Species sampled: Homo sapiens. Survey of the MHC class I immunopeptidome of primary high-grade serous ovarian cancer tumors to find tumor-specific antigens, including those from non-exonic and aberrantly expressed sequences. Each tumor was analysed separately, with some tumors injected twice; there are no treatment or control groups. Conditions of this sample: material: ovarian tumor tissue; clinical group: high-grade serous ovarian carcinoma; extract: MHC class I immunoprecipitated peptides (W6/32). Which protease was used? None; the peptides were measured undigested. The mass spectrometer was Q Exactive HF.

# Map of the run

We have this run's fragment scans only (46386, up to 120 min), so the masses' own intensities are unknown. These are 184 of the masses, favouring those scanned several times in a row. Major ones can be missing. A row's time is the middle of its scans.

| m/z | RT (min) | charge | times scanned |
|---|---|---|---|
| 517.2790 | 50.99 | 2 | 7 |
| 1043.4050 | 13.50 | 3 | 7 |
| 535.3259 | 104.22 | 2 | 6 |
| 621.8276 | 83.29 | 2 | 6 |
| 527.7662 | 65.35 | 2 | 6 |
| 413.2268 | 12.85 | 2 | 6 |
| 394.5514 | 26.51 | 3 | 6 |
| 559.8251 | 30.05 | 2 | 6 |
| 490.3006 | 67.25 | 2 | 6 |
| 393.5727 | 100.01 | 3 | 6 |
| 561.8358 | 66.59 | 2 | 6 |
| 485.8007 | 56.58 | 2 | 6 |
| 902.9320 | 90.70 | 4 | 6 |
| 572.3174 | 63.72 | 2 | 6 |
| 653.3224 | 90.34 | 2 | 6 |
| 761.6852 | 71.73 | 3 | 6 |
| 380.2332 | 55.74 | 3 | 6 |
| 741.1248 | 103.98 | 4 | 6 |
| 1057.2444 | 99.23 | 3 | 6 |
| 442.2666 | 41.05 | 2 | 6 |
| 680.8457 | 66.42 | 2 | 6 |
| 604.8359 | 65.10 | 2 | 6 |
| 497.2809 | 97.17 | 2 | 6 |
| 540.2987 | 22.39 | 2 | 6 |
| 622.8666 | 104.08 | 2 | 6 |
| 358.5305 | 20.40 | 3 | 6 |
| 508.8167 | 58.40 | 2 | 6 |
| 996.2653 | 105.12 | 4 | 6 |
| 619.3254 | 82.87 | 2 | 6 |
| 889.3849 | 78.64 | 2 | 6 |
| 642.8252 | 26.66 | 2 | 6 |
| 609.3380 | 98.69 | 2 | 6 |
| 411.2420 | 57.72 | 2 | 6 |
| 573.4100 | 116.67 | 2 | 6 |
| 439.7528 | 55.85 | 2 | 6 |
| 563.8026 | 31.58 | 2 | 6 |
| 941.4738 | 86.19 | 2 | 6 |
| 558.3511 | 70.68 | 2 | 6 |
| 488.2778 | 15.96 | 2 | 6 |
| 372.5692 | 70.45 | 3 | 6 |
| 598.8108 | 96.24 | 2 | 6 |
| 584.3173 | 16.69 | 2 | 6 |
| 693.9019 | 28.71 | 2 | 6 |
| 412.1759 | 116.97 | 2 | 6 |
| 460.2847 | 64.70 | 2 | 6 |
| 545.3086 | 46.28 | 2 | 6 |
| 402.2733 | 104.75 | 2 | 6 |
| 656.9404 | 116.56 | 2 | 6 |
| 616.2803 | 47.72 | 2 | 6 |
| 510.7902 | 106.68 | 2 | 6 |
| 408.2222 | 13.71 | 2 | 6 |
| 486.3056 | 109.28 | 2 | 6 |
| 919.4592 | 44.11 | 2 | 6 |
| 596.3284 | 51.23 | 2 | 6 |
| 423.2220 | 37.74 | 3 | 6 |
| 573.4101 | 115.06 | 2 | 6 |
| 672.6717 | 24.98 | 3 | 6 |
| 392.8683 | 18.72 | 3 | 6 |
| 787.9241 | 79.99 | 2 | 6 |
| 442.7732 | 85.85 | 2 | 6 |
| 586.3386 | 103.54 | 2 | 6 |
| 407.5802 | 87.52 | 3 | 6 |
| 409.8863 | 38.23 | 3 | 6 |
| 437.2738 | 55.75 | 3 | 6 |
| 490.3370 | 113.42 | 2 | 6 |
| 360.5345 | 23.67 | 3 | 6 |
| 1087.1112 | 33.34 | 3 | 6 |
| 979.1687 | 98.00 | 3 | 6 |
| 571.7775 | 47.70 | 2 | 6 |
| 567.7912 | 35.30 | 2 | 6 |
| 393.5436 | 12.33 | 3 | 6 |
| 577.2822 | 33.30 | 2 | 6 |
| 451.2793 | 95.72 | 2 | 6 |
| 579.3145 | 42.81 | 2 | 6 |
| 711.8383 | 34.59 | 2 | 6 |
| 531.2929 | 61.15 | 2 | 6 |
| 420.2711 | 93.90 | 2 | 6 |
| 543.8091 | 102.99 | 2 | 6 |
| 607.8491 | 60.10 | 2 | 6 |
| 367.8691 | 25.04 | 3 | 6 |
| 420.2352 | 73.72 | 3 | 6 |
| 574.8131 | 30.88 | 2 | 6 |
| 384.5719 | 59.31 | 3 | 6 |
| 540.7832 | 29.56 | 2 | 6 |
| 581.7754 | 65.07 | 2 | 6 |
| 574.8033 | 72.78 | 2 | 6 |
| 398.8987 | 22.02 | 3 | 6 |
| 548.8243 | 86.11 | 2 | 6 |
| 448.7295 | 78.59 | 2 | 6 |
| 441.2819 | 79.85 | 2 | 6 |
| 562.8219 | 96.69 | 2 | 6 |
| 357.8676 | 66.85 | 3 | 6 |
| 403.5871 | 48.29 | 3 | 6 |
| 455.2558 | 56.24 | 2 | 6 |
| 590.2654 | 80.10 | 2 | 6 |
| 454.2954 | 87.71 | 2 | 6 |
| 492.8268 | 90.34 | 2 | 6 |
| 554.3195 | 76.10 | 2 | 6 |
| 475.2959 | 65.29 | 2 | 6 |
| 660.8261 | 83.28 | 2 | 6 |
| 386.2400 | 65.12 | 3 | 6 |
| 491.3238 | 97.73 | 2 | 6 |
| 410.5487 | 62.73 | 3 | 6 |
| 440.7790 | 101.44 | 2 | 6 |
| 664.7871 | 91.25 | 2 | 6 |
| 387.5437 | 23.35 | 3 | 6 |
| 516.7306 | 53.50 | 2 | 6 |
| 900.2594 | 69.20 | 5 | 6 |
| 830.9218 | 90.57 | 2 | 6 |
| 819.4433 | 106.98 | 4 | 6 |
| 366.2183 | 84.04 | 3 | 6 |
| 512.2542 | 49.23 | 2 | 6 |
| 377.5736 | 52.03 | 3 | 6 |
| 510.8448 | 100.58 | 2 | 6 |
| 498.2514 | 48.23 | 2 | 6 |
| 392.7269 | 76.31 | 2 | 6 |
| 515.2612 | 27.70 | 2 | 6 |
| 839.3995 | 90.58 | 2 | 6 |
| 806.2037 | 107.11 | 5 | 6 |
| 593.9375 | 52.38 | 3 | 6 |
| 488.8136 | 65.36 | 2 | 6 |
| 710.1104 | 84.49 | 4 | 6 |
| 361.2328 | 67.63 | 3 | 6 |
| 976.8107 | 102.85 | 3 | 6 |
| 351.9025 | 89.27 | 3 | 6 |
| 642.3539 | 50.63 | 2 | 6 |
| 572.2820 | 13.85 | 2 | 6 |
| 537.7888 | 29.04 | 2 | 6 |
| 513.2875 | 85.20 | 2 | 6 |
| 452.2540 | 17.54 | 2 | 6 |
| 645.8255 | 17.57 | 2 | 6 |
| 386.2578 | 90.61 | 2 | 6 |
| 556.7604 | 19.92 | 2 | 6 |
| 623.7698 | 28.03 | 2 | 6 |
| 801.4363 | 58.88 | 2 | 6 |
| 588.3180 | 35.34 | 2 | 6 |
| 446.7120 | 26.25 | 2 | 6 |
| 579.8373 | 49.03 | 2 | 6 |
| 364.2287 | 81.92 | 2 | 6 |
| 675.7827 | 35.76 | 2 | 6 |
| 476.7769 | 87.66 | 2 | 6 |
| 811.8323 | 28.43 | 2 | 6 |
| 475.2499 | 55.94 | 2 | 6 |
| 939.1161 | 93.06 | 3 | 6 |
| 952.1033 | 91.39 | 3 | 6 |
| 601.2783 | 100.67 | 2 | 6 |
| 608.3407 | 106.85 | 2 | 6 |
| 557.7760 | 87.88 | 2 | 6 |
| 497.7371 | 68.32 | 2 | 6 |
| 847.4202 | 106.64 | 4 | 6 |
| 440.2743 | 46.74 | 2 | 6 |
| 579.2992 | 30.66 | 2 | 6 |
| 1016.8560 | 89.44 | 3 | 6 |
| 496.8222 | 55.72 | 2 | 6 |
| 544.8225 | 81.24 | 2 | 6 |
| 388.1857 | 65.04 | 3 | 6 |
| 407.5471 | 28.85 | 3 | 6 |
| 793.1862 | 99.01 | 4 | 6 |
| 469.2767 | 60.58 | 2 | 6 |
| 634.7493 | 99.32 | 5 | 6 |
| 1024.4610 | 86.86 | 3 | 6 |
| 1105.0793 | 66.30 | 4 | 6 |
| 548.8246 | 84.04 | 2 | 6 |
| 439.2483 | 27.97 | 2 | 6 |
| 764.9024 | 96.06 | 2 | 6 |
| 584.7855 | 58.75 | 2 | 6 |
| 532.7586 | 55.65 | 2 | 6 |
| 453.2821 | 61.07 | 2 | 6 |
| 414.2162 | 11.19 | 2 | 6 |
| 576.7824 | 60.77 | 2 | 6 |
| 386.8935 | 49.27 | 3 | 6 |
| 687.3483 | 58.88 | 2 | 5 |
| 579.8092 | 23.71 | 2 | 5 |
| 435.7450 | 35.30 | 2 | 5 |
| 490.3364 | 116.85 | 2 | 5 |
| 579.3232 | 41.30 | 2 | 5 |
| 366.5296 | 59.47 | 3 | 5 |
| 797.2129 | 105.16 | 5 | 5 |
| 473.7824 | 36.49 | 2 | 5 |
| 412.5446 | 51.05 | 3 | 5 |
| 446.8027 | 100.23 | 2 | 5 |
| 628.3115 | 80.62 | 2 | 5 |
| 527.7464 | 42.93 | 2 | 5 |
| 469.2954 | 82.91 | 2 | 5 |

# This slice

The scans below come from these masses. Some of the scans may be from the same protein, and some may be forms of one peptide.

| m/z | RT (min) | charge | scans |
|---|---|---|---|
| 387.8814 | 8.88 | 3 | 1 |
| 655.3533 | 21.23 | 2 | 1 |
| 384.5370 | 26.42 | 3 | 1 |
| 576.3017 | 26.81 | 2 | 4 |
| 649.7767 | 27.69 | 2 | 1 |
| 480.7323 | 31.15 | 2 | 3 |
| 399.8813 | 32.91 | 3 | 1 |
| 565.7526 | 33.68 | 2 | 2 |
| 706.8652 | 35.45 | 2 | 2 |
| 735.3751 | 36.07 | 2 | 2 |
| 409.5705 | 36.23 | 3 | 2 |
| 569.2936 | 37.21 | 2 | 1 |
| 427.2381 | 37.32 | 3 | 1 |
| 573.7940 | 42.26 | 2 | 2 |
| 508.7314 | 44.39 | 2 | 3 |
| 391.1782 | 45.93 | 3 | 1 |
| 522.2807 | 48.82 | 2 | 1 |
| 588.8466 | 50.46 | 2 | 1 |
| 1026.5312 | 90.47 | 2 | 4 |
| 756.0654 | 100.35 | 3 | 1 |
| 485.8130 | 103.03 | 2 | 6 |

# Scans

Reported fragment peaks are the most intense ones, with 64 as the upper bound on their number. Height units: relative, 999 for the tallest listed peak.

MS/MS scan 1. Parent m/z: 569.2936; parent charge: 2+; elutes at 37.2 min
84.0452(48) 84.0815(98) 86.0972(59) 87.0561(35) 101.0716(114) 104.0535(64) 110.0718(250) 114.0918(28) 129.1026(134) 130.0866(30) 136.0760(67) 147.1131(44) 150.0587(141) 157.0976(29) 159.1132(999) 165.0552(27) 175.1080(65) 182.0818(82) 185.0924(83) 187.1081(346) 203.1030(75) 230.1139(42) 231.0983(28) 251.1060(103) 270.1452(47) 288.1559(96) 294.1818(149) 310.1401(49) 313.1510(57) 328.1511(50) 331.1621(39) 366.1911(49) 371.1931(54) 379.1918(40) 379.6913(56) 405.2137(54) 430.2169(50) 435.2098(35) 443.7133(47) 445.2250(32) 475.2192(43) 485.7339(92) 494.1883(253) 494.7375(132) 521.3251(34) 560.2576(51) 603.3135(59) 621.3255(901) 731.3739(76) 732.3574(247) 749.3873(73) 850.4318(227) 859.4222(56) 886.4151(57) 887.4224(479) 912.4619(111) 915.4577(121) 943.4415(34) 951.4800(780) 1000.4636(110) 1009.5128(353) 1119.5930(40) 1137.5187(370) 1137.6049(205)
Marked peaks: y1 +K at 147.1131 | y2 +F at 294.1818 | y5 +PTE at 621.3255 | y6 +Q at 749.3873 | y7 +T at 850.4318 | y8 +T at 951.4800 | b2 +SV at 187.1081 | b3 +T at 288.1559 | y1-H2O at 129.1026 | y1-NH3 at 130.0866 | y3-H2O at 405.2137 | y5-H2O at 603.3135 | y6-H2O at 731.3739 | y6-NH3 at 732.3574 | y6-H2O^2 at 366.1911 | b3-H2O at 270.1452 | b4-H2O at 371.1931 | a2 at 159.1132 | TT-CO internal at 175.1080 | TT-H2O internal at 185.0924 | TT internal at 203.1030 | TQ internal at 230.1139 | TE internal at 231.0983 | PTE-H2O internal at 310.1401 | TTQ-H2O internal at 313.1510 | PTE internal at 328.1511 | TTQ internal at 331.1621 | PTEF internal at 475.2192 | immonium E-H2O at 84.0452 | immonium K-NH3 at 84.0815 | immonium Q at 101.0716
Suggested sequence: SVTTQPTEFK
ID confidence: confident, 99%
Source protein: Polymerase delta-interacting protein 3 (POLDIP3, Q9BY77)

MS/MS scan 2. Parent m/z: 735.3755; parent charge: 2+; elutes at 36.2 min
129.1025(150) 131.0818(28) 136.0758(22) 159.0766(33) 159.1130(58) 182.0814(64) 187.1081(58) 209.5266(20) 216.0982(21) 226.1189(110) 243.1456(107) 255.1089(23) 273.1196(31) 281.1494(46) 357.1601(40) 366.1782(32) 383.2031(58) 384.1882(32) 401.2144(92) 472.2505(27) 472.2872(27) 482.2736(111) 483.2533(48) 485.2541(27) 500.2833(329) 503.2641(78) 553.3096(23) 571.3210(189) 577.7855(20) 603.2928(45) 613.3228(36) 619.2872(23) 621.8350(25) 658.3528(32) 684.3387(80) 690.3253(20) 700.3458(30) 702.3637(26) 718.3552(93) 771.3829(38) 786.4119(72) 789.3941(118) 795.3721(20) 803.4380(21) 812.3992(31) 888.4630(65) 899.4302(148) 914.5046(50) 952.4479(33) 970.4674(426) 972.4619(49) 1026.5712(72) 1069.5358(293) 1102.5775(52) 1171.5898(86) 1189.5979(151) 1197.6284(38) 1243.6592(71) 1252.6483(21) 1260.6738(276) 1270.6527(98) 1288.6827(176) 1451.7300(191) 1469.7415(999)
Marked peaks: y1 +Y at 182.0814 | y2 +V at 281.1494 | y6 at 684.3387 | y7 +Q at 812.3992 | y8 +S at 899.4302 | y9 +A at 970.4674 | y10 +V at 1069.5358 | y11 +K at 1197.6284 | b2 +GT at 159.0766 | b3 +N at 273.1196 | b4 +K at 401.2144 | b5 +V at 500.2833 | b6 +A at 571.3210 | b7 +S at 658.3528 | b8 +Q at 786.4119 | b9 +K at 914.5046 | b11 +GM at 1102.5775 | b12 +S at 1189.5979 | y7-NH3 at 795.3721 | y9-H2O at 952.4479 | b3-H2O at 255.1089 | b4-H2O at 383.2031 | b4-NH3 at 384.1882 | b5-H2O at 482.2736 | b5-NH3 at 483.2533 | b6-H2O at 553.3096 | b12-H2O at 1171.5898 | b13-H2O at 1270.6527 | a2 at 131.0818 | a5 at 472.2872 | precursor at 1469.7415 | SV-CO internal at 159.1130 | SV internal at 187.1081 | TN internal at 216.0982 | NK internal at 243.1456 | immonium Y at 136.0758
Suggested sequence: GTNKVASQKGMSVY
ID confidence: confident, 99%
Source protein: Calponin-3 (CNN3, Q15417)

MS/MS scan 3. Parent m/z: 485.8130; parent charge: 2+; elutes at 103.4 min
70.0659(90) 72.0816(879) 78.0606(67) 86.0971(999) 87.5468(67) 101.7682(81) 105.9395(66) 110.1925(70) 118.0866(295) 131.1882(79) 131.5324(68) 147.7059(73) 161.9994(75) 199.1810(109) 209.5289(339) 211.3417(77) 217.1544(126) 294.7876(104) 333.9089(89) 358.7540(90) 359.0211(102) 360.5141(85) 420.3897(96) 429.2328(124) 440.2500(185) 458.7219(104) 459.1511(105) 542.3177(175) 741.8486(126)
Marked peaks: y1 +V at 118.0866 | y2 +V at 217.1544 | b4 at 429.2328 | b5 +L at 542.3177 | immonium V at 72.0816 | immonium L/I at 86.0971
Suggested sequence: SIIDLIVVV
ID confidence: probable, 85%
Source protein: Potassium voltage-gated channel subfamily KQT member 1 (KCNQ1, P51787)

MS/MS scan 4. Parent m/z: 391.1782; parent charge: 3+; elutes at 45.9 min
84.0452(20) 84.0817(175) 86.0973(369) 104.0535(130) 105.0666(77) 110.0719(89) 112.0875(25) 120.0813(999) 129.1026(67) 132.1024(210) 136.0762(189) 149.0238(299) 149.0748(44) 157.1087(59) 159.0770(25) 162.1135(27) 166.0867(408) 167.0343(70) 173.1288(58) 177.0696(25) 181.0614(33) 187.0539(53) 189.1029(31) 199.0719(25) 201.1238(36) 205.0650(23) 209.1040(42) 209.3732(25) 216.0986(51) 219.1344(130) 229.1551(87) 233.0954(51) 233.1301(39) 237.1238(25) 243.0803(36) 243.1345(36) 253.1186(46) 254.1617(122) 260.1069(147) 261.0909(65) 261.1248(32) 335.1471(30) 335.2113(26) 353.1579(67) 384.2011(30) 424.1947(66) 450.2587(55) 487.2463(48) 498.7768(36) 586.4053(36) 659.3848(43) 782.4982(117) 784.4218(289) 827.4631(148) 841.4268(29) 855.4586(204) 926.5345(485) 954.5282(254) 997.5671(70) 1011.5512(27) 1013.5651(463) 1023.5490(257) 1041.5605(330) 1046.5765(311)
Marked peaks: y1 +F at 166.0867 | y2 +S at 253.1186 | b2 +SQ at 216.0986 | b3 +H at 353.1579 | b4 +A at 424.1947 | b2-NH3 at 199.0719 | b3-H2O at 335.1471 | immonium Q-NH3 at 84.0452 | immonium K-NH3 at 84.0817 | immonium H at 110.0719 | immonium F at 120.0813 | immonium Y at 136.0762
Suggested sequence: SQHAKYTCSF
ID confidence: confident, 99%
Source protein: Large ribosomal subunit protein eL43 (RPL37A, P61513)

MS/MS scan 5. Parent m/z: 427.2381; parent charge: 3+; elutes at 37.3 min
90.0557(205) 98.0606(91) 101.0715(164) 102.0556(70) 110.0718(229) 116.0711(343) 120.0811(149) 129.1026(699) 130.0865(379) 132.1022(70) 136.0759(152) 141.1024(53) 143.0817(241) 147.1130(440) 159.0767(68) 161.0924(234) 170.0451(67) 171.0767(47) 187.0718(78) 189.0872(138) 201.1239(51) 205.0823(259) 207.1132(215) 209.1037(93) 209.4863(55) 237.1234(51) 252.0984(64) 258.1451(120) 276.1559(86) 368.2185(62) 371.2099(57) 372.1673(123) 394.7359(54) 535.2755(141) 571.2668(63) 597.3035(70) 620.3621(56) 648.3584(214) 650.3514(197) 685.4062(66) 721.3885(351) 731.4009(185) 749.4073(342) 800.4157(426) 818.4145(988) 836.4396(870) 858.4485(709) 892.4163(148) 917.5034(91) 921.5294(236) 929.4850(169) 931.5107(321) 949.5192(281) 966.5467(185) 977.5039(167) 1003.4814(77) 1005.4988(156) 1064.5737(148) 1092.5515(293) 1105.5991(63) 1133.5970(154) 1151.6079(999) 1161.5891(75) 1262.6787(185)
Marked peaks: y1 +K at 147.1130 | y7^2 at 394.7359 | y8 +E at 917.5034 | y9 +F at 1064.5737 | y10 +S at 1151.6079 | b10 at 1133.5970 | y1-H2O at 129.1026 | y1-NH3 at 130.0865 | y4-NH3^2 at 201.1239 | b9-NH3 at 1003.4814 | a10 at 1105.5991 | immonium E at 102.0556 | immonium F at 120.0811
Suggested sequence: KSFEDRVGTIK
ID confidence: confident, 99%
Source protein: Tumor protein D54 (TPD52L2, O43399)
Likely interfering peptide: SPRGHLTSLQDA, 3+, precursor 427.89. Ions: y1 at 90.0557 | y2 at 205.0823 | b5 at 535.2755 | b6 at 648.3584 | b7 at 749.4073 | b8 at 836.4396 | b9 at 949.5192

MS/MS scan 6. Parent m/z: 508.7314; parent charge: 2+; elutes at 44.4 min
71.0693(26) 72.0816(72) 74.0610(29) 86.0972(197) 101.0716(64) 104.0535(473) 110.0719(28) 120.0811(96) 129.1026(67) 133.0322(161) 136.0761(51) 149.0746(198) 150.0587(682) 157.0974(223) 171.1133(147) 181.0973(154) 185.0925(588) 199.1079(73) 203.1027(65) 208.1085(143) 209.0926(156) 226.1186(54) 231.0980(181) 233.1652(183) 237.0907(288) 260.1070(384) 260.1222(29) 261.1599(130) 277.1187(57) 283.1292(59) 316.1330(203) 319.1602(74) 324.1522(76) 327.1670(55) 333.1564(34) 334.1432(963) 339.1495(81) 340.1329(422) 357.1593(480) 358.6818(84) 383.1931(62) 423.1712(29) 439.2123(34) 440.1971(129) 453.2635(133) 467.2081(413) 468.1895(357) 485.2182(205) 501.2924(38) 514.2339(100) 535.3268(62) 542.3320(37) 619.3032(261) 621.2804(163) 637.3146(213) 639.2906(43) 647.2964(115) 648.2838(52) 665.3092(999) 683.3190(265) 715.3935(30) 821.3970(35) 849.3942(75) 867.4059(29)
Marked peaks: y1 +M at 150.0587 | y2 +S at 237.0907 | y3 +P at 334.1432 | b2 +QP at 226.1186 | b3 +M at 357.1593 | b4 +Q at 485.2182 | b6 +PT at 683.3190 | b8 +PS at 867.4059 | y3-H2O at 316.1330 | y5-H2O at 514.2339 | b2-H2O at 208.1085 | b2-NH3 at 209.0926 | b3-H2O at 339.1495 | b3-NH3 at 340.1329 | b4-H2O at 467.2081 | b4-NH3 at 468.1895 | b6-H2O at 665.3092 | b8-H2O at 849.3942 | a1 at 101.0716 | PS-CO internal at 157.0974 | PT-CO internal at 171.1133 | PT-H2O internal at 181.0973 | PS internal at 185.0925 | PT internal at 199.1079 | MQ internal at 260.1070 | QPT internal at 327.1670 | PTPS internal at 383.1931 | immonium T at 74.0610 | immonium M at 104.0535
Suggested sequence: QPMQPTPSM
ID confidence: confident, 99%
Source protein: Interferon regulatory factor 6 (IRF6, O14896)

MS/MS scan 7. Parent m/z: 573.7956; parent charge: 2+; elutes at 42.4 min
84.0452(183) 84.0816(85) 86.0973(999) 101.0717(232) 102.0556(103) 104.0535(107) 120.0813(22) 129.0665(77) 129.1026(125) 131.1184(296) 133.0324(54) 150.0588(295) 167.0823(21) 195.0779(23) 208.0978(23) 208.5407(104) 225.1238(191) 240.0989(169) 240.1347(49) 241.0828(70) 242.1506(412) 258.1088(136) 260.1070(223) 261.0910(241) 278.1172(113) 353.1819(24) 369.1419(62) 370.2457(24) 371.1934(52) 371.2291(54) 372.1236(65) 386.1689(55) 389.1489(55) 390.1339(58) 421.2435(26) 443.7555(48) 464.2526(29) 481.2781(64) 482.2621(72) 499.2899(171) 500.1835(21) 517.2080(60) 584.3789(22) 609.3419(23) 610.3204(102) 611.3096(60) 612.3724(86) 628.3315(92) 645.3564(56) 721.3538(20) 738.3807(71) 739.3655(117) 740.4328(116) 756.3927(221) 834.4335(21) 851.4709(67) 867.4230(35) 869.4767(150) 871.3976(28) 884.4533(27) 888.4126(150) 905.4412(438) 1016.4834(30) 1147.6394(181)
Marked peaks: y1 +M at 150.0588 | y2 +Q at 278.1172 | y7 at 905.4412 | b2 +LQ at 242.1506 | b3 +K at 370.2457 | b4 +E at 499.2899 | b5 +L at 612.3724 | b6 +Q at 740.4328 | b7 +E at 869.4767 | y2-H2O at 260.1070 | y2-NH3 at 261.0910 | y3-H2O at 389.1489 | y3-NH3 at 390.1339 | y4-H2O at 517.2080 | y7-NH3 at 888.4126 | y8-NH3 at 1016.4834 | b2-NH3 at 225.1238 | b4-H2O at 481.2781 | b4-NH3 at 482.2621 | b7-H2O at 851.4709 | a5 at 584.3789 | QE-H2O internal at 240.0989 | QE internal at 258.1088 | ELQ-H2O internal at 353.1819 | ELQ internal at 371.1934 | KEL internal at 371.2291 | QEQ internal at 386.1689 | immonium E-H2O at 84.0452 | immonium K-NH3 at 84.0816 | immonium L/I at 86.0973 | immonium Q at 101.0717 | immonium E at 102.0556 | immonium M at 104.0535
Suggested sequence: LQKELQEQM
ID confidence: confident, 99%
Source protein: eIF5-mimic protein 2 (BZW1, Q7L1Q6)

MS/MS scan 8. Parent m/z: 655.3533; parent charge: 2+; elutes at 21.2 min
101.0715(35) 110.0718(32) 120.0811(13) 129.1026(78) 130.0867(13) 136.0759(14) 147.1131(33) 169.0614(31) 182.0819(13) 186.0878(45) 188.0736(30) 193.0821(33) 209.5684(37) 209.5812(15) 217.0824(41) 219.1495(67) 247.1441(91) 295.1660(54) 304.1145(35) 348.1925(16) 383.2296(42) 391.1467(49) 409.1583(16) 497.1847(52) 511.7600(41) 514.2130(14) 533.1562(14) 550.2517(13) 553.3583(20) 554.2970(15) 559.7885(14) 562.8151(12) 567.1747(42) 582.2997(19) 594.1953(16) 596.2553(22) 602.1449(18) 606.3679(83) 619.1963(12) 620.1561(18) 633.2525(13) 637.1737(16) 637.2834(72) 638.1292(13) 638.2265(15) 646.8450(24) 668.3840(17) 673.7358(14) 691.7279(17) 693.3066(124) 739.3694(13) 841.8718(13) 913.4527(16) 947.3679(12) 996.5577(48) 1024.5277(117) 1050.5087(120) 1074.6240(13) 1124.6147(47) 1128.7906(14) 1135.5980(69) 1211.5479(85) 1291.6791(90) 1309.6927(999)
Marked peaks: y1 +K at 147.1131 | y4 +RHL at 553.3583 | y5 +D at 668.3840 | y8 +TNL at 996.5577 | y9 +Q at 1124.6147 | y9^2 at 562.8151 | b2 +GQ at 186.0878 | b8 at 913.4527 | b9 +H at 1050.5087 | b10^2 +L at 582.2997 | y1-H2O at 129.1026 | y1-NH3 at 130.0867 | y9-NH3^2 at 554.2970 | b2-NH3 at 169.0614 | precursor-NH3^2 at 646.8450 | precursor at 1309.6927 | immonium Q at 101.0715 | immonium H at 110.0718
Suggested sequence: GQQTNLDRHLK
ID confidence: confident, 99%
Source protein: Histone-lysine N-methyltransferase MECOM (MECOM, Q03112) (or a close relative)

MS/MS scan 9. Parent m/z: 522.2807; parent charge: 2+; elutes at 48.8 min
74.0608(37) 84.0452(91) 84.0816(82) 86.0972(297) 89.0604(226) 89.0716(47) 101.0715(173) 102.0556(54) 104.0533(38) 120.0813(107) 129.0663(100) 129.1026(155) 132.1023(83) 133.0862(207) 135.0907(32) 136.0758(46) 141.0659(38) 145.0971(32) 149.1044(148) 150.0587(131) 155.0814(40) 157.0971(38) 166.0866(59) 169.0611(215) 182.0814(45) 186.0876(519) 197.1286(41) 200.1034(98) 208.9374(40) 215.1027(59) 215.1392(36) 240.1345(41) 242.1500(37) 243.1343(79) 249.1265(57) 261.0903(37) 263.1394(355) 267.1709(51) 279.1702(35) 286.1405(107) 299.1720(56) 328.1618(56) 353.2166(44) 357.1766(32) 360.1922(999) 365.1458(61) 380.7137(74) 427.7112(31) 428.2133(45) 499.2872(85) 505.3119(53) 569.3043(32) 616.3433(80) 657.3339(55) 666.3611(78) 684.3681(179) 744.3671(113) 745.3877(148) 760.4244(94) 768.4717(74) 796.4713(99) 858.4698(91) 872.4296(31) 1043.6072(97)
Marked peaks: y1 +F at 166.0866 | y2 +P at 263.1394 | y3 +P at 360.1922 | y5 +KQ at 616.3433 | y6 +E at 745.3877 | y7 +I at 858.4698 | b2 +GQ at 186.0876 | b3 +I at 299.1720 | b4 +E at 428.2133 | b6 +KQ at 684.3681 | b2-NH3 at 169.0611 | b6-H2O at 666.3611 | IE-CO internal at 215.1392 | QI internal at 242.1500 | IE internal at 243.1343 | QIEK internal at 499.2872 | immonium E-H2O at 84.0452 | immonium K-NH3 at 84.0816 | immonium L/I at 86.0972 | immonium Q at 101.0715 | immonium E at 102.0556 | immonium F at 120.0813
Suggested sequence: GQIEKQPPF
ID confidence: confident, 99%
Source protein: Interferon regulatory factor 6 (IRF6, O14896)

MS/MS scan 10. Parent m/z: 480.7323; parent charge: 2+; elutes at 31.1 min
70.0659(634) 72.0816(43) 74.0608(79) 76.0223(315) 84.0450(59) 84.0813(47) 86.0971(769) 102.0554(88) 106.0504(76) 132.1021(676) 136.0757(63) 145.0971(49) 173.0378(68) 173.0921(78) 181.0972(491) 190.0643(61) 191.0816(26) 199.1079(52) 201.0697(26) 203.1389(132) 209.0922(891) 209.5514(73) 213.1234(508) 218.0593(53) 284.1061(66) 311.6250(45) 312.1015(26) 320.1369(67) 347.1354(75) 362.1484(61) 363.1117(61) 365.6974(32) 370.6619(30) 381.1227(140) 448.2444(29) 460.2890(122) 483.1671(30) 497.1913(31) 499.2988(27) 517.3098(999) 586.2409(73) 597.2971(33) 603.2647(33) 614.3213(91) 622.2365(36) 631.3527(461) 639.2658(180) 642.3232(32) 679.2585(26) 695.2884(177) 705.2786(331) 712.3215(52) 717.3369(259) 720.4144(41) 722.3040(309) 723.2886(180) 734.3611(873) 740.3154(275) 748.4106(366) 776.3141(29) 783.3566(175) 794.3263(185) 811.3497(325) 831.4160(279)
Marked peaks: y1 +L at 132.1021 | y2 +A at 203.1389 | y4 +RT at 460.2890 | y5 +G at 517.3098 | y6 +N at 631.3527 | y7 +C at 734.3611 | y8 +P at 831.4160 | y5-H2O at 499.2988 | y6-NH3 at 614.3213 | y7-NH3 at 717.3369 | b2-H2O at 209.0922 | b3-H2O at 312.1015 | b5-H2O at 483.1671 | b6-H2O at 639.2658 | b6-H2O^2 at 320.1369 | b7-H2O at 740.3154 | b7-H2O^2 at 370.6619 | b8-H2O at 811.3497 | a1 at 102.0554 | a2 at 199.1079 | TA-CO internal at 145.0971 | TA internal at 173.0921 | CN-CO internal at 190.0643 | PC internal at 201.0697 | CN internal at 218.0593 | immonium P at 70.0659 | immonium T at 74.0608 | immonium E-H2O at 84.0450 | immonium L/I at 86.0971
Suggested sequence: EPCNGRTAL
ID confidence: confident, 99%
Source protein: NF-kappa-B inhibitor alpha (NFKBIA, P25963)

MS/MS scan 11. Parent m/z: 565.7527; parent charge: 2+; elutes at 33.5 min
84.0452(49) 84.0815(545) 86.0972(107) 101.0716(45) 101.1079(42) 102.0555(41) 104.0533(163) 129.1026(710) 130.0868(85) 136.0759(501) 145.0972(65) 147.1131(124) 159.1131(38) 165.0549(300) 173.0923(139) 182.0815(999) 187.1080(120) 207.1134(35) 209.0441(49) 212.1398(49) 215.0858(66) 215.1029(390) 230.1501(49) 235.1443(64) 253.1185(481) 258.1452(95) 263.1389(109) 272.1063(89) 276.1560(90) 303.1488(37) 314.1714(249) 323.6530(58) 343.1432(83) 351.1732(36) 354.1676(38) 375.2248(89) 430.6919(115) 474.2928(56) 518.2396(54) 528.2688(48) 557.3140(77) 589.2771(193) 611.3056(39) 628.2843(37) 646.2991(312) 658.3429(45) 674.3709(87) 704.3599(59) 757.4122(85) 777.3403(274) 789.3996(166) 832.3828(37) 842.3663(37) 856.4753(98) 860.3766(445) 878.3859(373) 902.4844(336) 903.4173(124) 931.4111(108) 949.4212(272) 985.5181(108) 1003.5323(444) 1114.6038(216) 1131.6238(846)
Marked peaks: y1 +Y at 182.0815 | y2 +A at 253.1185 | y3 +T at 354.1676 | b3 +KCA at 303.1488 | b5 +SQ at 518.2396 | b6 +A at 589.2771 | b7 +G at 646.2991 | b7^2 at 323.6530 | b8 +M at 777.3403 | b9 +T at 878.3859 | b10 +A at 949.4212 | b2-NH3 at 215.0858 | b7-H2O at 628.2843 | b9-H2O at 860.3766 | b9-H2O^2 at 430.6919 | b10-H2O at 931.4111 | a1 at 101.1079 | TA-CO internal at 145.0972 | TA internal at 173.0923 | immonium Q-NH3 at 84.0452 | immonium K-NH3 at 84.0815 | immonium Q at 101.0716 | immonium M at 104.0533 | immonium Y at 136.0759
Suggested sequence: KCASQAGMTAY
ID confidence: confident, 99%
Source protein: Calponin-3 (CNN3, Q15417)
Likely interfering peptide: KTLDAEVVEK, 2+, precursor 566.32. Ions: y1 at 147.1131 | b2 at 230.1501 | y2 at 276.1560 | y3 at 375.2248 | y4 at 474.2928 | b6 at 658.3429 | y6 at 674.3709 | b7 at 757.4122 | y7 at 789.3996 | b8 at 856.4753 | y8 at 902.4844 | b9 at 985.5181 | y9 at 1003.5323

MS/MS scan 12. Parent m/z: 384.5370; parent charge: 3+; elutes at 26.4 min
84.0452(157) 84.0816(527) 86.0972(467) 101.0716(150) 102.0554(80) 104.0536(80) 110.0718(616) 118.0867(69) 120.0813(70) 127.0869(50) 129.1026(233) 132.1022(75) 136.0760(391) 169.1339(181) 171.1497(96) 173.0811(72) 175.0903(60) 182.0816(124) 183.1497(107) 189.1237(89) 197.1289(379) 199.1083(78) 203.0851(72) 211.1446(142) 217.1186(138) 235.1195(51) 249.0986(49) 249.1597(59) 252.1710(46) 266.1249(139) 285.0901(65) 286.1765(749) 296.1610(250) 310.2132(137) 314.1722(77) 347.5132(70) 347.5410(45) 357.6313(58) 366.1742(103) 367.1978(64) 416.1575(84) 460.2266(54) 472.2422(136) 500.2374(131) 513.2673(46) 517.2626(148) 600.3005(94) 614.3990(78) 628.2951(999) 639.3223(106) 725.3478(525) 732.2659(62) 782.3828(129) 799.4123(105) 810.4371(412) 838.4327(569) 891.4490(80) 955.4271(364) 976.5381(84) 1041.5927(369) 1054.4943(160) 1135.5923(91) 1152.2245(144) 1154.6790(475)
Marked peaks: y2 +PT at 217.1186 | y3 +P at 314.1722 | b2 +HQ at 266.1249 | b4 +PH at 500.2374 | b5 +Q at 628.2951 | b6 +P at 725.3478 | b7 +L at 838.4327 | y1-H2O at 102.0554 | y2-H2O at 199.1083 | y3-H2O at 296.1610 | b2-NH3 at 249.0986 | a4 at 472.2422 | a5 at 600.3005 | a7 at 810.4371 | immonium Q-NH3 at 84.0452 | immonium L/I at 86.0972 | immonium Q at 101.0716 | immonium H at 110.0718
Suggested sequence: HQPHQPLPPT
ID confidence: confident, 99%
Source protein: Beta-casein (CSN2, P02666, Bos taurus), a common contaminant

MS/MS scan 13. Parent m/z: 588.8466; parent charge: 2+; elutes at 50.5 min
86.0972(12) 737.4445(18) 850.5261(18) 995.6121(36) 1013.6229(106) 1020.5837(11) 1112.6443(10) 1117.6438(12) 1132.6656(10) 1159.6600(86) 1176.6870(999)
Marked peaks: y8 at 1020.5837 | b8 at 995.6121 | b6-NH3 at 737.4445 | b7-NH3 at 850.5261 | precursor at 1176.6870 | immonium L/I at 86.0972
Suggested sequence: RQIRTVIQY
ID confidence: probable, 90%
Source protein: CTD nuclear envelope phosphatase 1 (CTDNEP1, O95476)

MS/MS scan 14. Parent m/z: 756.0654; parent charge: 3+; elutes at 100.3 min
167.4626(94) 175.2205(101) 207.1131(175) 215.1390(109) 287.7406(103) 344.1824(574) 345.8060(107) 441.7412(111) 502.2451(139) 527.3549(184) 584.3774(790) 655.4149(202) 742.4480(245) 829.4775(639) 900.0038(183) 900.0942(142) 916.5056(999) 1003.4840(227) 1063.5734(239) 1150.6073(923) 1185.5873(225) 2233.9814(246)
Marked peaks: y5 at 527.3549 | y6 +G at 584.3774 | y7 +A at 655.4149 | y8 +S at 742.4480 | y9 +S at 829.4775 | y10 +S at 916.5056 | y11 +F at 1063.5734 | y12 +S at 1150.6073 | b2 +LT at 215.1390 | b11 at 1003.4840 | b13-H2O at 1185.5873
Suggested sequence: LTLGGTMGSNALSFSSSAGPGLLK
ID confidence: probable, 90%
Source protein: Keratin, type II cytoskeletal 7 (KRT7, P08729) (or a close relative)

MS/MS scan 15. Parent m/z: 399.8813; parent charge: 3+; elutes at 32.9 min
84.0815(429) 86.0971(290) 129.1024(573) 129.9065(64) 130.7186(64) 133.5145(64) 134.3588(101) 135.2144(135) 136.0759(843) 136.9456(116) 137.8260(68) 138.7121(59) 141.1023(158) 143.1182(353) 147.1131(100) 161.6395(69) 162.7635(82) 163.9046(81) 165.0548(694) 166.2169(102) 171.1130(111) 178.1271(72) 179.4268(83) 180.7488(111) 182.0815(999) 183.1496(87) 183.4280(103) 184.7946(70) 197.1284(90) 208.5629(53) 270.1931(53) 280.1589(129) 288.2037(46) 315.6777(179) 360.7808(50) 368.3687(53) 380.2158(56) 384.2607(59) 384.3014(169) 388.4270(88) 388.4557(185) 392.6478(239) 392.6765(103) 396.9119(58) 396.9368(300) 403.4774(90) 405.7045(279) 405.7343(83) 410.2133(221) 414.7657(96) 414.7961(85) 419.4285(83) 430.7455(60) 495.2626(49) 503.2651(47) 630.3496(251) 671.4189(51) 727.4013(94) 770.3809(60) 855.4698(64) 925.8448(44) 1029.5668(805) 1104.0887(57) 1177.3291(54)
Marked peaks: y1 +Y at 182.0815 | b3-H2O^2 at 141.1023 | immonium K-NH3 at 84.0815 | immonium Y at 136.0759
Suggested sequence: KVASQKGMSVY
ID confidence: possible, 60%
Source protein: Calponin-3 (CNN3, Q15417), if the peptide is right

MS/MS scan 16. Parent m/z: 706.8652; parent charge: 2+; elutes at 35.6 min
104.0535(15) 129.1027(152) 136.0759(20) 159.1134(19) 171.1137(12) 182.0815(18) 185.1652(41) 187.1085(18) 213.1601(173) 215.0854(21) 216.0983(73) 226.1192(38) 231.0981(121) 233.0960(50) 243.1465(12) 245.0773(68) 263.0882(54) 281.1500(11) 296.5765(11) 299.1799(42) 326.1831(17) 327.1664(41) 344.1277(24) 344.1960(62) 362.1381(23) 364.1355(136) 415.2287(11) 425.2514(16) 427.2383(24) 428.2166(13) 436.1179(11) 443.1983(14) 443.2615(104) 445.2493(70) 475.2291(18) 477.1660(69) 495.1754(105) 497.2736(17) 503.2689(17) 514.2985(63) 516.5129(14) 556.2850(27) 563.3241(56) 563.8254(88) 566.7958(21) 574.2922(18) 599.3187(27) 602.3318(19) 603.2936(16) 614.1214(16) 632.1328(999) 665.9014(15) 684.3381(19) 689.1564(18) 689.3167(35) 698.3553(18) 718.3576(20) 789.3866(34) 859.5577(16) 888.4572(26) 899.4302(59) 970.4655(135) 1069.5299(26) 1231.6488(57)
Against scan 2, this peptide measures about 57.02 Da lighter. Shared peaks include scan 2's y1, y2, y6, y8, y9 and y10. Moved by the same mass: scan 2's b3 to 216.0983 (b2 here), b4 to 344.1960 (b3 here), b5 to 443.2615 (b4 here), b6 to 514.2985 (b5 here).
Marked peaks: y1 +Y at 182.0815 | y2 +V at 281.1500 | y6 at 684.3381 | y8 +SQ at 899.4302 | y9 +A at 970.4655 | y10 +V at 1069.5299 | y11^2 +K at 599.3187 | b2 +TN at 216.0983 | b3 +K at 344.1960 | b4 +V at 443.2615 | b5 +A at 514.2985 | b11^2 at 566.7958 | b12 +V at 1231.6488 | b3-H2O at 326.1831 | b3-NH3 at 327.1664 | b4-H2O at 425.2514 | b5-NH3 at 497.2736 | precursor-NH3^2 at 698.3553 | ASQK internal at 415.2287 | immonium M at 104.0535 | immonium Y at 136.0759
Suggested sequence: TNKVASQKGMSVY
ID confidence: confident, 99%
Source protein: Calponin-3 (CNN3, Q15417)

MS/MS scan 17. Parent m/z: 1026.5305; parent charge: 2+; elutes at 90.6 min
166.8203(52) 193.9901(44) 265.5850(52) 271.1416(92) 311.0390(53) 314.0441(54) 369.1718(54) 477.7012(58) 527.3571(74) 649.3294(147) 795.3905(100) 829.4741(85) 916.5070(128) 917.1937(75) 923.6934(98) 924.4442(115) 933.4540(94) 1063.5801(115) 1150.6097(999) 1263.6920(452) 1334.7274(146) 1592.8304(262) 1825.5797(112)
Compared with scan 14, the neutral mass is about 214.13 Da lighter. Shared peaks include scan 14's y5, y9, y10, y11 and y12.
Marked peaks: y5 at 527.3571 | y9 at 829.4741 | y10 +S at 916.5070 | y11 +F at 1063.5801 | y12 +S at 1150.6097 | y13 +L at 1263.6920 | y14 +A at 1334.7274 | y17 +GSN at 1592.8304
Suggested sequence: LGGTMGSNALSFSSSAGPGLLK
ID confidence: probable, 90%
Source protein: Keratin, type II cytoskeletal 7 (KRT7, P08729) (or a close relative)

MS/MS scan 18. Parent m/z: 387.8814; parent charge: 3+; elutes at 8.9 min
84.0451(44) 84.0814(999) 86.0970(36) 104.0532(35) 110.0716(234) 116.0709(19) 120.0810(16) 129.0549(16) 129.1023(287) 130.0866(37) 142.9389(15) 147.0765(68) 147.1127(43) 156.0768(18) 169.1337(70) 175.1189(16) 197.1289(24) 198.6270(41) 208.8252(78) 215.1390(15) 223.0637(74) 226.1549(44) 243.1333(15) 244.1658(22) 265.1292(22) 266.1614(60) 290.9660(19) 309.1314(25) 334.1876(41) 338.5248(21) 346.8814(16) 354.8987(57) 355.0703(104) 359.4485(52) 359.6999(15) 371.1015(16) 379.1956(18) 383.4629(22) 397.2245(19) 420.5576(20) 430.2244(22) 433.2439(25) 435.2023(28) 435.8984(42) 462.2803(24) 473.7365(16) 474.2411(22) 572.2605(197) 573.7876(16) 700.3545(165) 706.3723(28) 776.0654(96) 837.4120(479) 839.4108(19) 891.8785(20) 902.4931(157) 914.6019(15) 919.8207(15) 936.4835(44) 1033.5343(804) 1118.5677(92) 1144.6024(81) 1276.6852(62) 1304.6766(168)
Marked peaks: y3 +REM at 435.2023 | y4 +H at 572.2605 | y5 +K at 700.3545 | y6 +H at 837.4120 | y7 +V at 936.4835 | y8 +P at 1033.5343 | b2 +KP at 226.1549 | b4 +VH at 462.2803 | PVH internal at 334.1876 | immonium E-H2O at 84.0451 | immonium K-NH3 at 84.0814 | immonium M at 104.0532 | immonium H at 110.0716
Suggested sequence: KPVHKHREM
ID confidence: confident, 99%
Source protein: Large ribosomal subunit protein eL15 (RPL15, P61313)

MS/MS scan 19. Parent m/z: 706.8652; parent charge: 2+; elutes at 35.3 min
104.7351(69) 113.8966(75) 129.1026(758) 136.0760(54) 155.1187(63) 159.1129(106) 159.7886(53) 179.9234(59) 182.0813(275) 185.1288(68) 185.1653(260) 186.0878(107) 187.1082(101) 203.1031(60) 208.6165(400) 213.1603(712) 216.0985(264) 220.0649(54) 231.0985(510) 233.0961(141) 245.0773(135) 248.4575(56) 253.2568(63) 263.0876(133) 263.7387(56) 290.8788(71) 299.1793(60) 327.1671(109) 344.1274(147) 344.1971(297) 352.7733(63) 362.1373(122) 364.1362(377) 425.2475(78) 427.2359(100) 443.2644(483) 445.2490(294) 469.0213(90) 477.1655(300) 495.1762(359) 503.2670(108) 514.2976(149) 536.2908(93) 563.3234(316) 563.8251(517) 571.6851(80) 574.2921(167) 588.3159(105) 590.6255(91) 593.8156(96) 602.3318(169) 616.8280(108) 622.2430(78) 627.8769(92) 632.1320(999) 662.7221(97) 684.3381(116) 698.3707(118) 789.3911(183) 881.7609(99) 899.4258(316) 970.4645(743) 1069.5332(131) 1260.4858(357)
Same precursor as scan 16 and at about the same time. Shared peaks include scan 16's b2, b4, b5, y1, y6, y8, y9 and y10.
Marked peaks: y1 +Y at 182.0813 | y6 at 684.3381 | y8 +SQ at 899.4258 | y9 +A at 970.4645 | y10 +V at 1069.5332 | b2 +TN at 216.0985 | b4 +KV at 443.2644 | b5 +A at 514.2976 | b3-NH3 at 327.1671 | b4-H2O at 425.2475 | immonium Y at 136.0760
Suggested sequence: TNKVASQKGMSVY
ID confidence: confident, 99%
Source protein: Calponin-3 (CNN3, Q15417)

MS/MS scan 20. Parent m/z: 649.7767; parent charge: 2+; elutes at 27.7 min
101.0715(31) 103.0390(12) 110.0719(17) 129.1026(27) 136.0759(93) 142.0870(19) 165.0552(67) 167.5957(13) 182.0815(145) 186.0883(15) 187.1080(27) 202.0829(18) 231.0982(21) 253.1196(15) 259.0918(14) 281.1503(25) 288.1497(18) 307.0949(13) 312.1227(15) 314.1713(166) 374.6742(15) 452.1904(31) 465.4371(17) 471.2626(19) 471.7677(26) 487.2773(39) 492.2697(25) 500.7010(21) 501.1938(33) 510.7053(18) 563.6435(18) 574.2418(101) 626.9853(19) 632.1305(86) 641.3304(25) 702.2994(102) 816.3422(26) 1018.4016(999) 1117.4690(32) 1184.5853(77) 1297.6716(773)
Marked peaks: y1 +Y at 182.0815 | y2 +V at 281.1503 | b2 +RM at 288.1497 | b5 +NGD at 574.2418 | b6 +Q at 702.2994 | b7 +N at 816.3422 | b8^2 +S at 452.1904 | b9 +D at 1018.4016 | b10 +V at 1117.4690 | b9-H2O^2 at 500.7010 | b9-NH3^2 at 501.1938 | NS internal at 202.0829 | immonium Q at 101.0715 | immonium Y at 136.0759
Suggested sequence: RMNGDQNSDVY
ID confidence: confident, 99%
Source protein: Farnesyl pyrophosphate synthase (FDPS, P14324)

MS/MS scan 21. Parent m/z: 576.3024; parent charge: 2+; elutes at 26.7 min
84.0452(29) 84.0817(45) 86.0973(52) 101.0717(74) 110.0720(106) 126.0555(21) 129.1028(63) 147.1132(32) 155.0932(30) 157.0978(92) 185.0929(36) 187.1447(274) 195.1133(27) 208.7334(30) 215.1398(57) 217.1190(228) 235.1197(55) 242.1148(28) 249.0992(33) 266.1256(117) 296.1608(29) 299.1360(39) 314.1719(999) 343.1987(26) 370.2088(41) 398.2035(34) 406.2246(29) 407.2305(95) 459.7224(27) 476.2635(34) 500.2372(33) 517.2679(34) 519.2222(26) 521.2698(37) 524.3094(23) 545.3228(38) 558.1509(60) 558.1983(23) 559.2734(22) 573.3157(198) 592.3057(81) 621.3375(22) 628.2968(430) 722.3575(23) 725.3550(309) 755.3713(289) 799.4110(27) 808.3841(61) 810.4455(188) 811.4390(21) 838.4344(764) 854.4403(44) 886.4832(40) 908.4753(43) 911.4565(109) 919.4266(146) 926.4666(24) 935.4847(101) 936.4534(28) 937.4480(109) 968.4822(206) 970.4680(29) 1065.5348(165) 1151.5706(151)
Same neutral mass as scan 12, in a different charge state and at about the same time. Recurring here: that scan's b2, b4, b5, b6, b7, y2 and y3.
Marked peaks: y2 +PT at 217.1190 | y3 +P at 314.1719 | y5 +PL at 524.3094 | y8 +PHQ at 886.4832 | b2 +HQ at 266.1256 | b4 +PH at 500.2372 | b5 +Q at 628.2968 | b6 +P at 725.3550 | b7 +L at 838.4344 | b8 +P at 935.4847 | y3-H2O at 296.1608 | b2-NH3 at 249.0992 | PP internal at 195.1133 | PH internal at 235.1197 | HQPL internal at 476.2635 | PHQPL internal at 573.3157 | immonium Q-NH3 at 84.0452 | immonium L/I at 86.0973 | immonium Q at 101.0717 | immonium H at 110.0720
Suggested sequence: HQPHQPLPPT
ID confidence: confident, 99%
Source protein: Beta-casein (CSN2, P02666, Bos taurus), a common contaminant

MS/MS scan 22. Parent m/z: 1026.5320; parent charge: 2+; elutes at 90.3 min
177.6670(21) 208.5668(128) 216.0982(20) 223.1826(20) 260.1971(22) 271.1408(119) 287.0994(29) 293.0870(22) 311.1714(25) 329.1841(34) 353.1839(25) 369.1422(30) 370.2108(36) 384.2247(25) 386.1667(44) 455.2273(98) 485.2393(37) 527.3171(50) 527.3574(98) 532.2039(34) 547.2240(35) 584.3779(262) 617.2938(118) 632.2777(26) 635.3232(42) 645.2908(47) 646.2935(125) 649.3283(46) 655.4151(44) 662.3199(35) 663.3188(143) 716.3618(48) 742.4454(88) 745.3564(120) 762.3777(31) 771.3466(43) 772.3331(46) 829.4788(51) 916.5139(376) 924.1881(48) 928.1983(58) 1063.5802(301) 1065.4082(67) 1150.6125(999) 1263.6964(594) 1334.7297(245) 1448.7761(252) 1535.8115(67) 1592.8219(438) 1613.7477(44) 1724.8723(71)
Same precursor as scan 17 and at about the same time. Shared peaks include scan 17's y5, y9, y10, y11, y12, y13, y14 and y17.
Marked peaks: y2 +LK at 260.1971 | y5 +PGL at 527.3574 | y6 +G at 584.3779 | y7 +A at 655.4151 | y8 +S at 742.4454 | y9 +S at 829.4788 | y10 +S at 916.5139 | y11 +F at 1063.5802 | y12 +S at 1150.6125 | y13 +L at 1263.6964 | y14 +A at 1334.7297 | y15 +N at 1448.7761 | y16 +S at 1535.8115 | y17 +G at 1592.8219 | b4 at 329.1841 | b4-H2O at 311.1714 | b9-H2O at 771.3466 | b9-NH3 at 772.3331 | GGT internal at 216.0982
Suggested sequence: LGGTMGSNALSFSSSAGPGLLK
ID confidence: probable, 90%
Source protein: Keratin, type II cytoskeletal 7 (KRT7, P08729) (or a close relative)

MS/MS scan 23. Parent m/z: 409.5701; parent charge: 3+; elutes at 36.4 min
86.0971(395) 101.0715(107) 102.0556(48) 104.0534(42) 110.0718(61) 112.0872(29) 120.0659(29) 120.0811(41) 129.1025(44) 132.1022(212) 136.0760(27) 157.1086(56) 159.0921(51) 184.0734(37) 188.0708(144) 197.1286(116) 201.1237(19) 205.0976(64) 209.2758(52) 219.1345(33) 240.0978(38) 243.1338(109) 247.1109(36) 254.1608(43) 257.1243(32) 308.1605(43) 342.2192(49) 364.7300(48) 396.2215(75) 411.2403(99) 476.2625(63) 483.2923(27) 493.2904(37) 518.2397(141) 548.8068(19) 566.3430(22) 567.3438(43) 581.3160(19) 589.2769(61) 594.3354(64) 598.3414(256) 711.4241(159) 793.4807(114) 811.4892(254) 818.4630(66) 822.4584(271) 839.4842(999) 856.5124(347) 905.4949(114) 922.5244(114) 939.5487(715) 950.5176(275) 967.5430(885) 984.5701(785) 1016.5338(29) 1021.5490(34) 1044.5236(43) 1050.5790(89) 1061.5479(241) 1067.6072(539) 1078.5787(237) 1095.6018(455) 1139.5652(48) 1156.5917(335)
Marked peaks: y1 +L at 132.1022 | b2 +RP at 254.1608 | b5 +STR at 598.3414 | b6 +I at 711.4241 | b7 +Q at 839.4842 | b8 +Q at 967.5430 | b9 +Q at 1095.6018 | y2-NH3 at 243.1338 | b5-NH3 at 581.3160 | b7-NH3 at 822.4584 | b7-H2O^2 at 411.2403 | b8-NH3 at 950.5176 | b9-NH3 at 1078.5787 | a7 at 811.4892 | a8 at 939.5487 | a9 at 1067.6072 | QQ internal at 257.1243 | immonium L/I at 86.0971 | immonium Q at 101.0715 | immonium R-NH3 at 112.0872
Suggested sequence: RPSTRIQQQL
ID confidence: probable, 95%
Source protein: NF-kappa-B inhibitor alpha (NFKBIA, P25963)

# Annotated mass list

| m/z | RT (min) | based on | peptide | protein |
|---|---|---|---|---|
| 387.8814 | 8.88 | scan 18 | KPVHKHREM | RPL15 |
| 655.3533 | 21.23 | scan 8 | GQQTNLDRHLK | MECOM (or a close relative) |
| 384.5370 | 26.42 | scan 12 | HQPHQPLPPT | CSN2 of Bos taurus, a contaminant |
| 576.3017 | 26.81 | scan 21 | HQPHQPLPPT | CSN2 of Bos taurus, a contaminant |
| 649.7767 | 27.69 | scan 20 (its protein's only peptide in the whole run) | RMNGDQNSDVY | FDPS (rests on one peptide) |
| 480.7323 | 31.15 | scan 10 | EPCNGRTAL | NFKBIA |
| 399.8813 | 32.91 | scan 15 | KVASQKGMSVY (uncertain) | CNN3, if the peptide is right |
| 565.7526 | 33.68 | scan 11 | KCASQAGMTAY | CNN3 |
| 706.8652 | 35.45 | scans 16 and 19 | TNKVASQKGMSVY | CNN3 |
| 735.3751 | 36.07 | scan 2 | GTNKVASQKGMSVY | CNN3 |
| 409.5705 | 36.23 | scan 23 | RPSTRIQQQL | NFKBIA |
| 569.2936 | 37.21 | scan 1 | SVTTQPTEFK | POLDIP3 |
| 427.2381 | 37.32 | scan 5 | KSFEDRVGTIK | TPD52L2 |
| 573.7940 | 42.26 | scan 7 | LQKELQEQM | BZW1 |
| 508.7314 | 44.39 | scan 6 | QPMQPTPSM | IRF6 |
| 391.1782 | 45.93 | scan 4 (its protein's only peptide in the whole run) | SQHAKYTCSF | RPL37A (rests on one peptide) |
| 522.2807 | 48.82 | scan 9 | GQIEKQPPF | IRF6 |
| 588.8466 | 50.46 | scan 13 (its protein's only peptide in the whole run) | RQIRTVIQY | CTDNEP1 (rests on one peptide) |
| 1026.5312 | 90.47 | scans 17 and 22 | LGGTMGSNALSFSSSAGPGLLK | KRT7 (or a close relative) |
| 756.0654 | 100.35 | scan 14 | LTLGGTMGSNALSFSSSAGPGLLK | KRT7 (or a close relative) |
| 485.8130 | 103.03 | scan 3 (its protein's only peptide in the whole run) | SIIDLIVVV | KCNQ1 (rests on one peptide) |

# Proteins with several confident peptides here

- Scans 2, 11, 16 and 19: 3 peptides of Calponin-3 (CNN3, Q15417). These scans cover residues 172-182 and 248-261 of its 329 residues. Scan 15 may belong here too.
- Scans 6 and 9: 2 peptides of Interferon regulatory factor 6 (IRF6, O14896). These scans cover residues 361-369 and 450-458 of its 467 residues.
- Scans 10 and 23: 2 peptides of NF-kappa-B inhibitor alpha (NFKBIA, P25963). These scans cover residues 213-221 and 260-269 of its 317 residues.
- Scans 14, 17 and 22: 2 peptides of Keratin, type II cytoskeletal 7 (KRT7, P08729). These scans cover residues 430-453 of its 469 residues.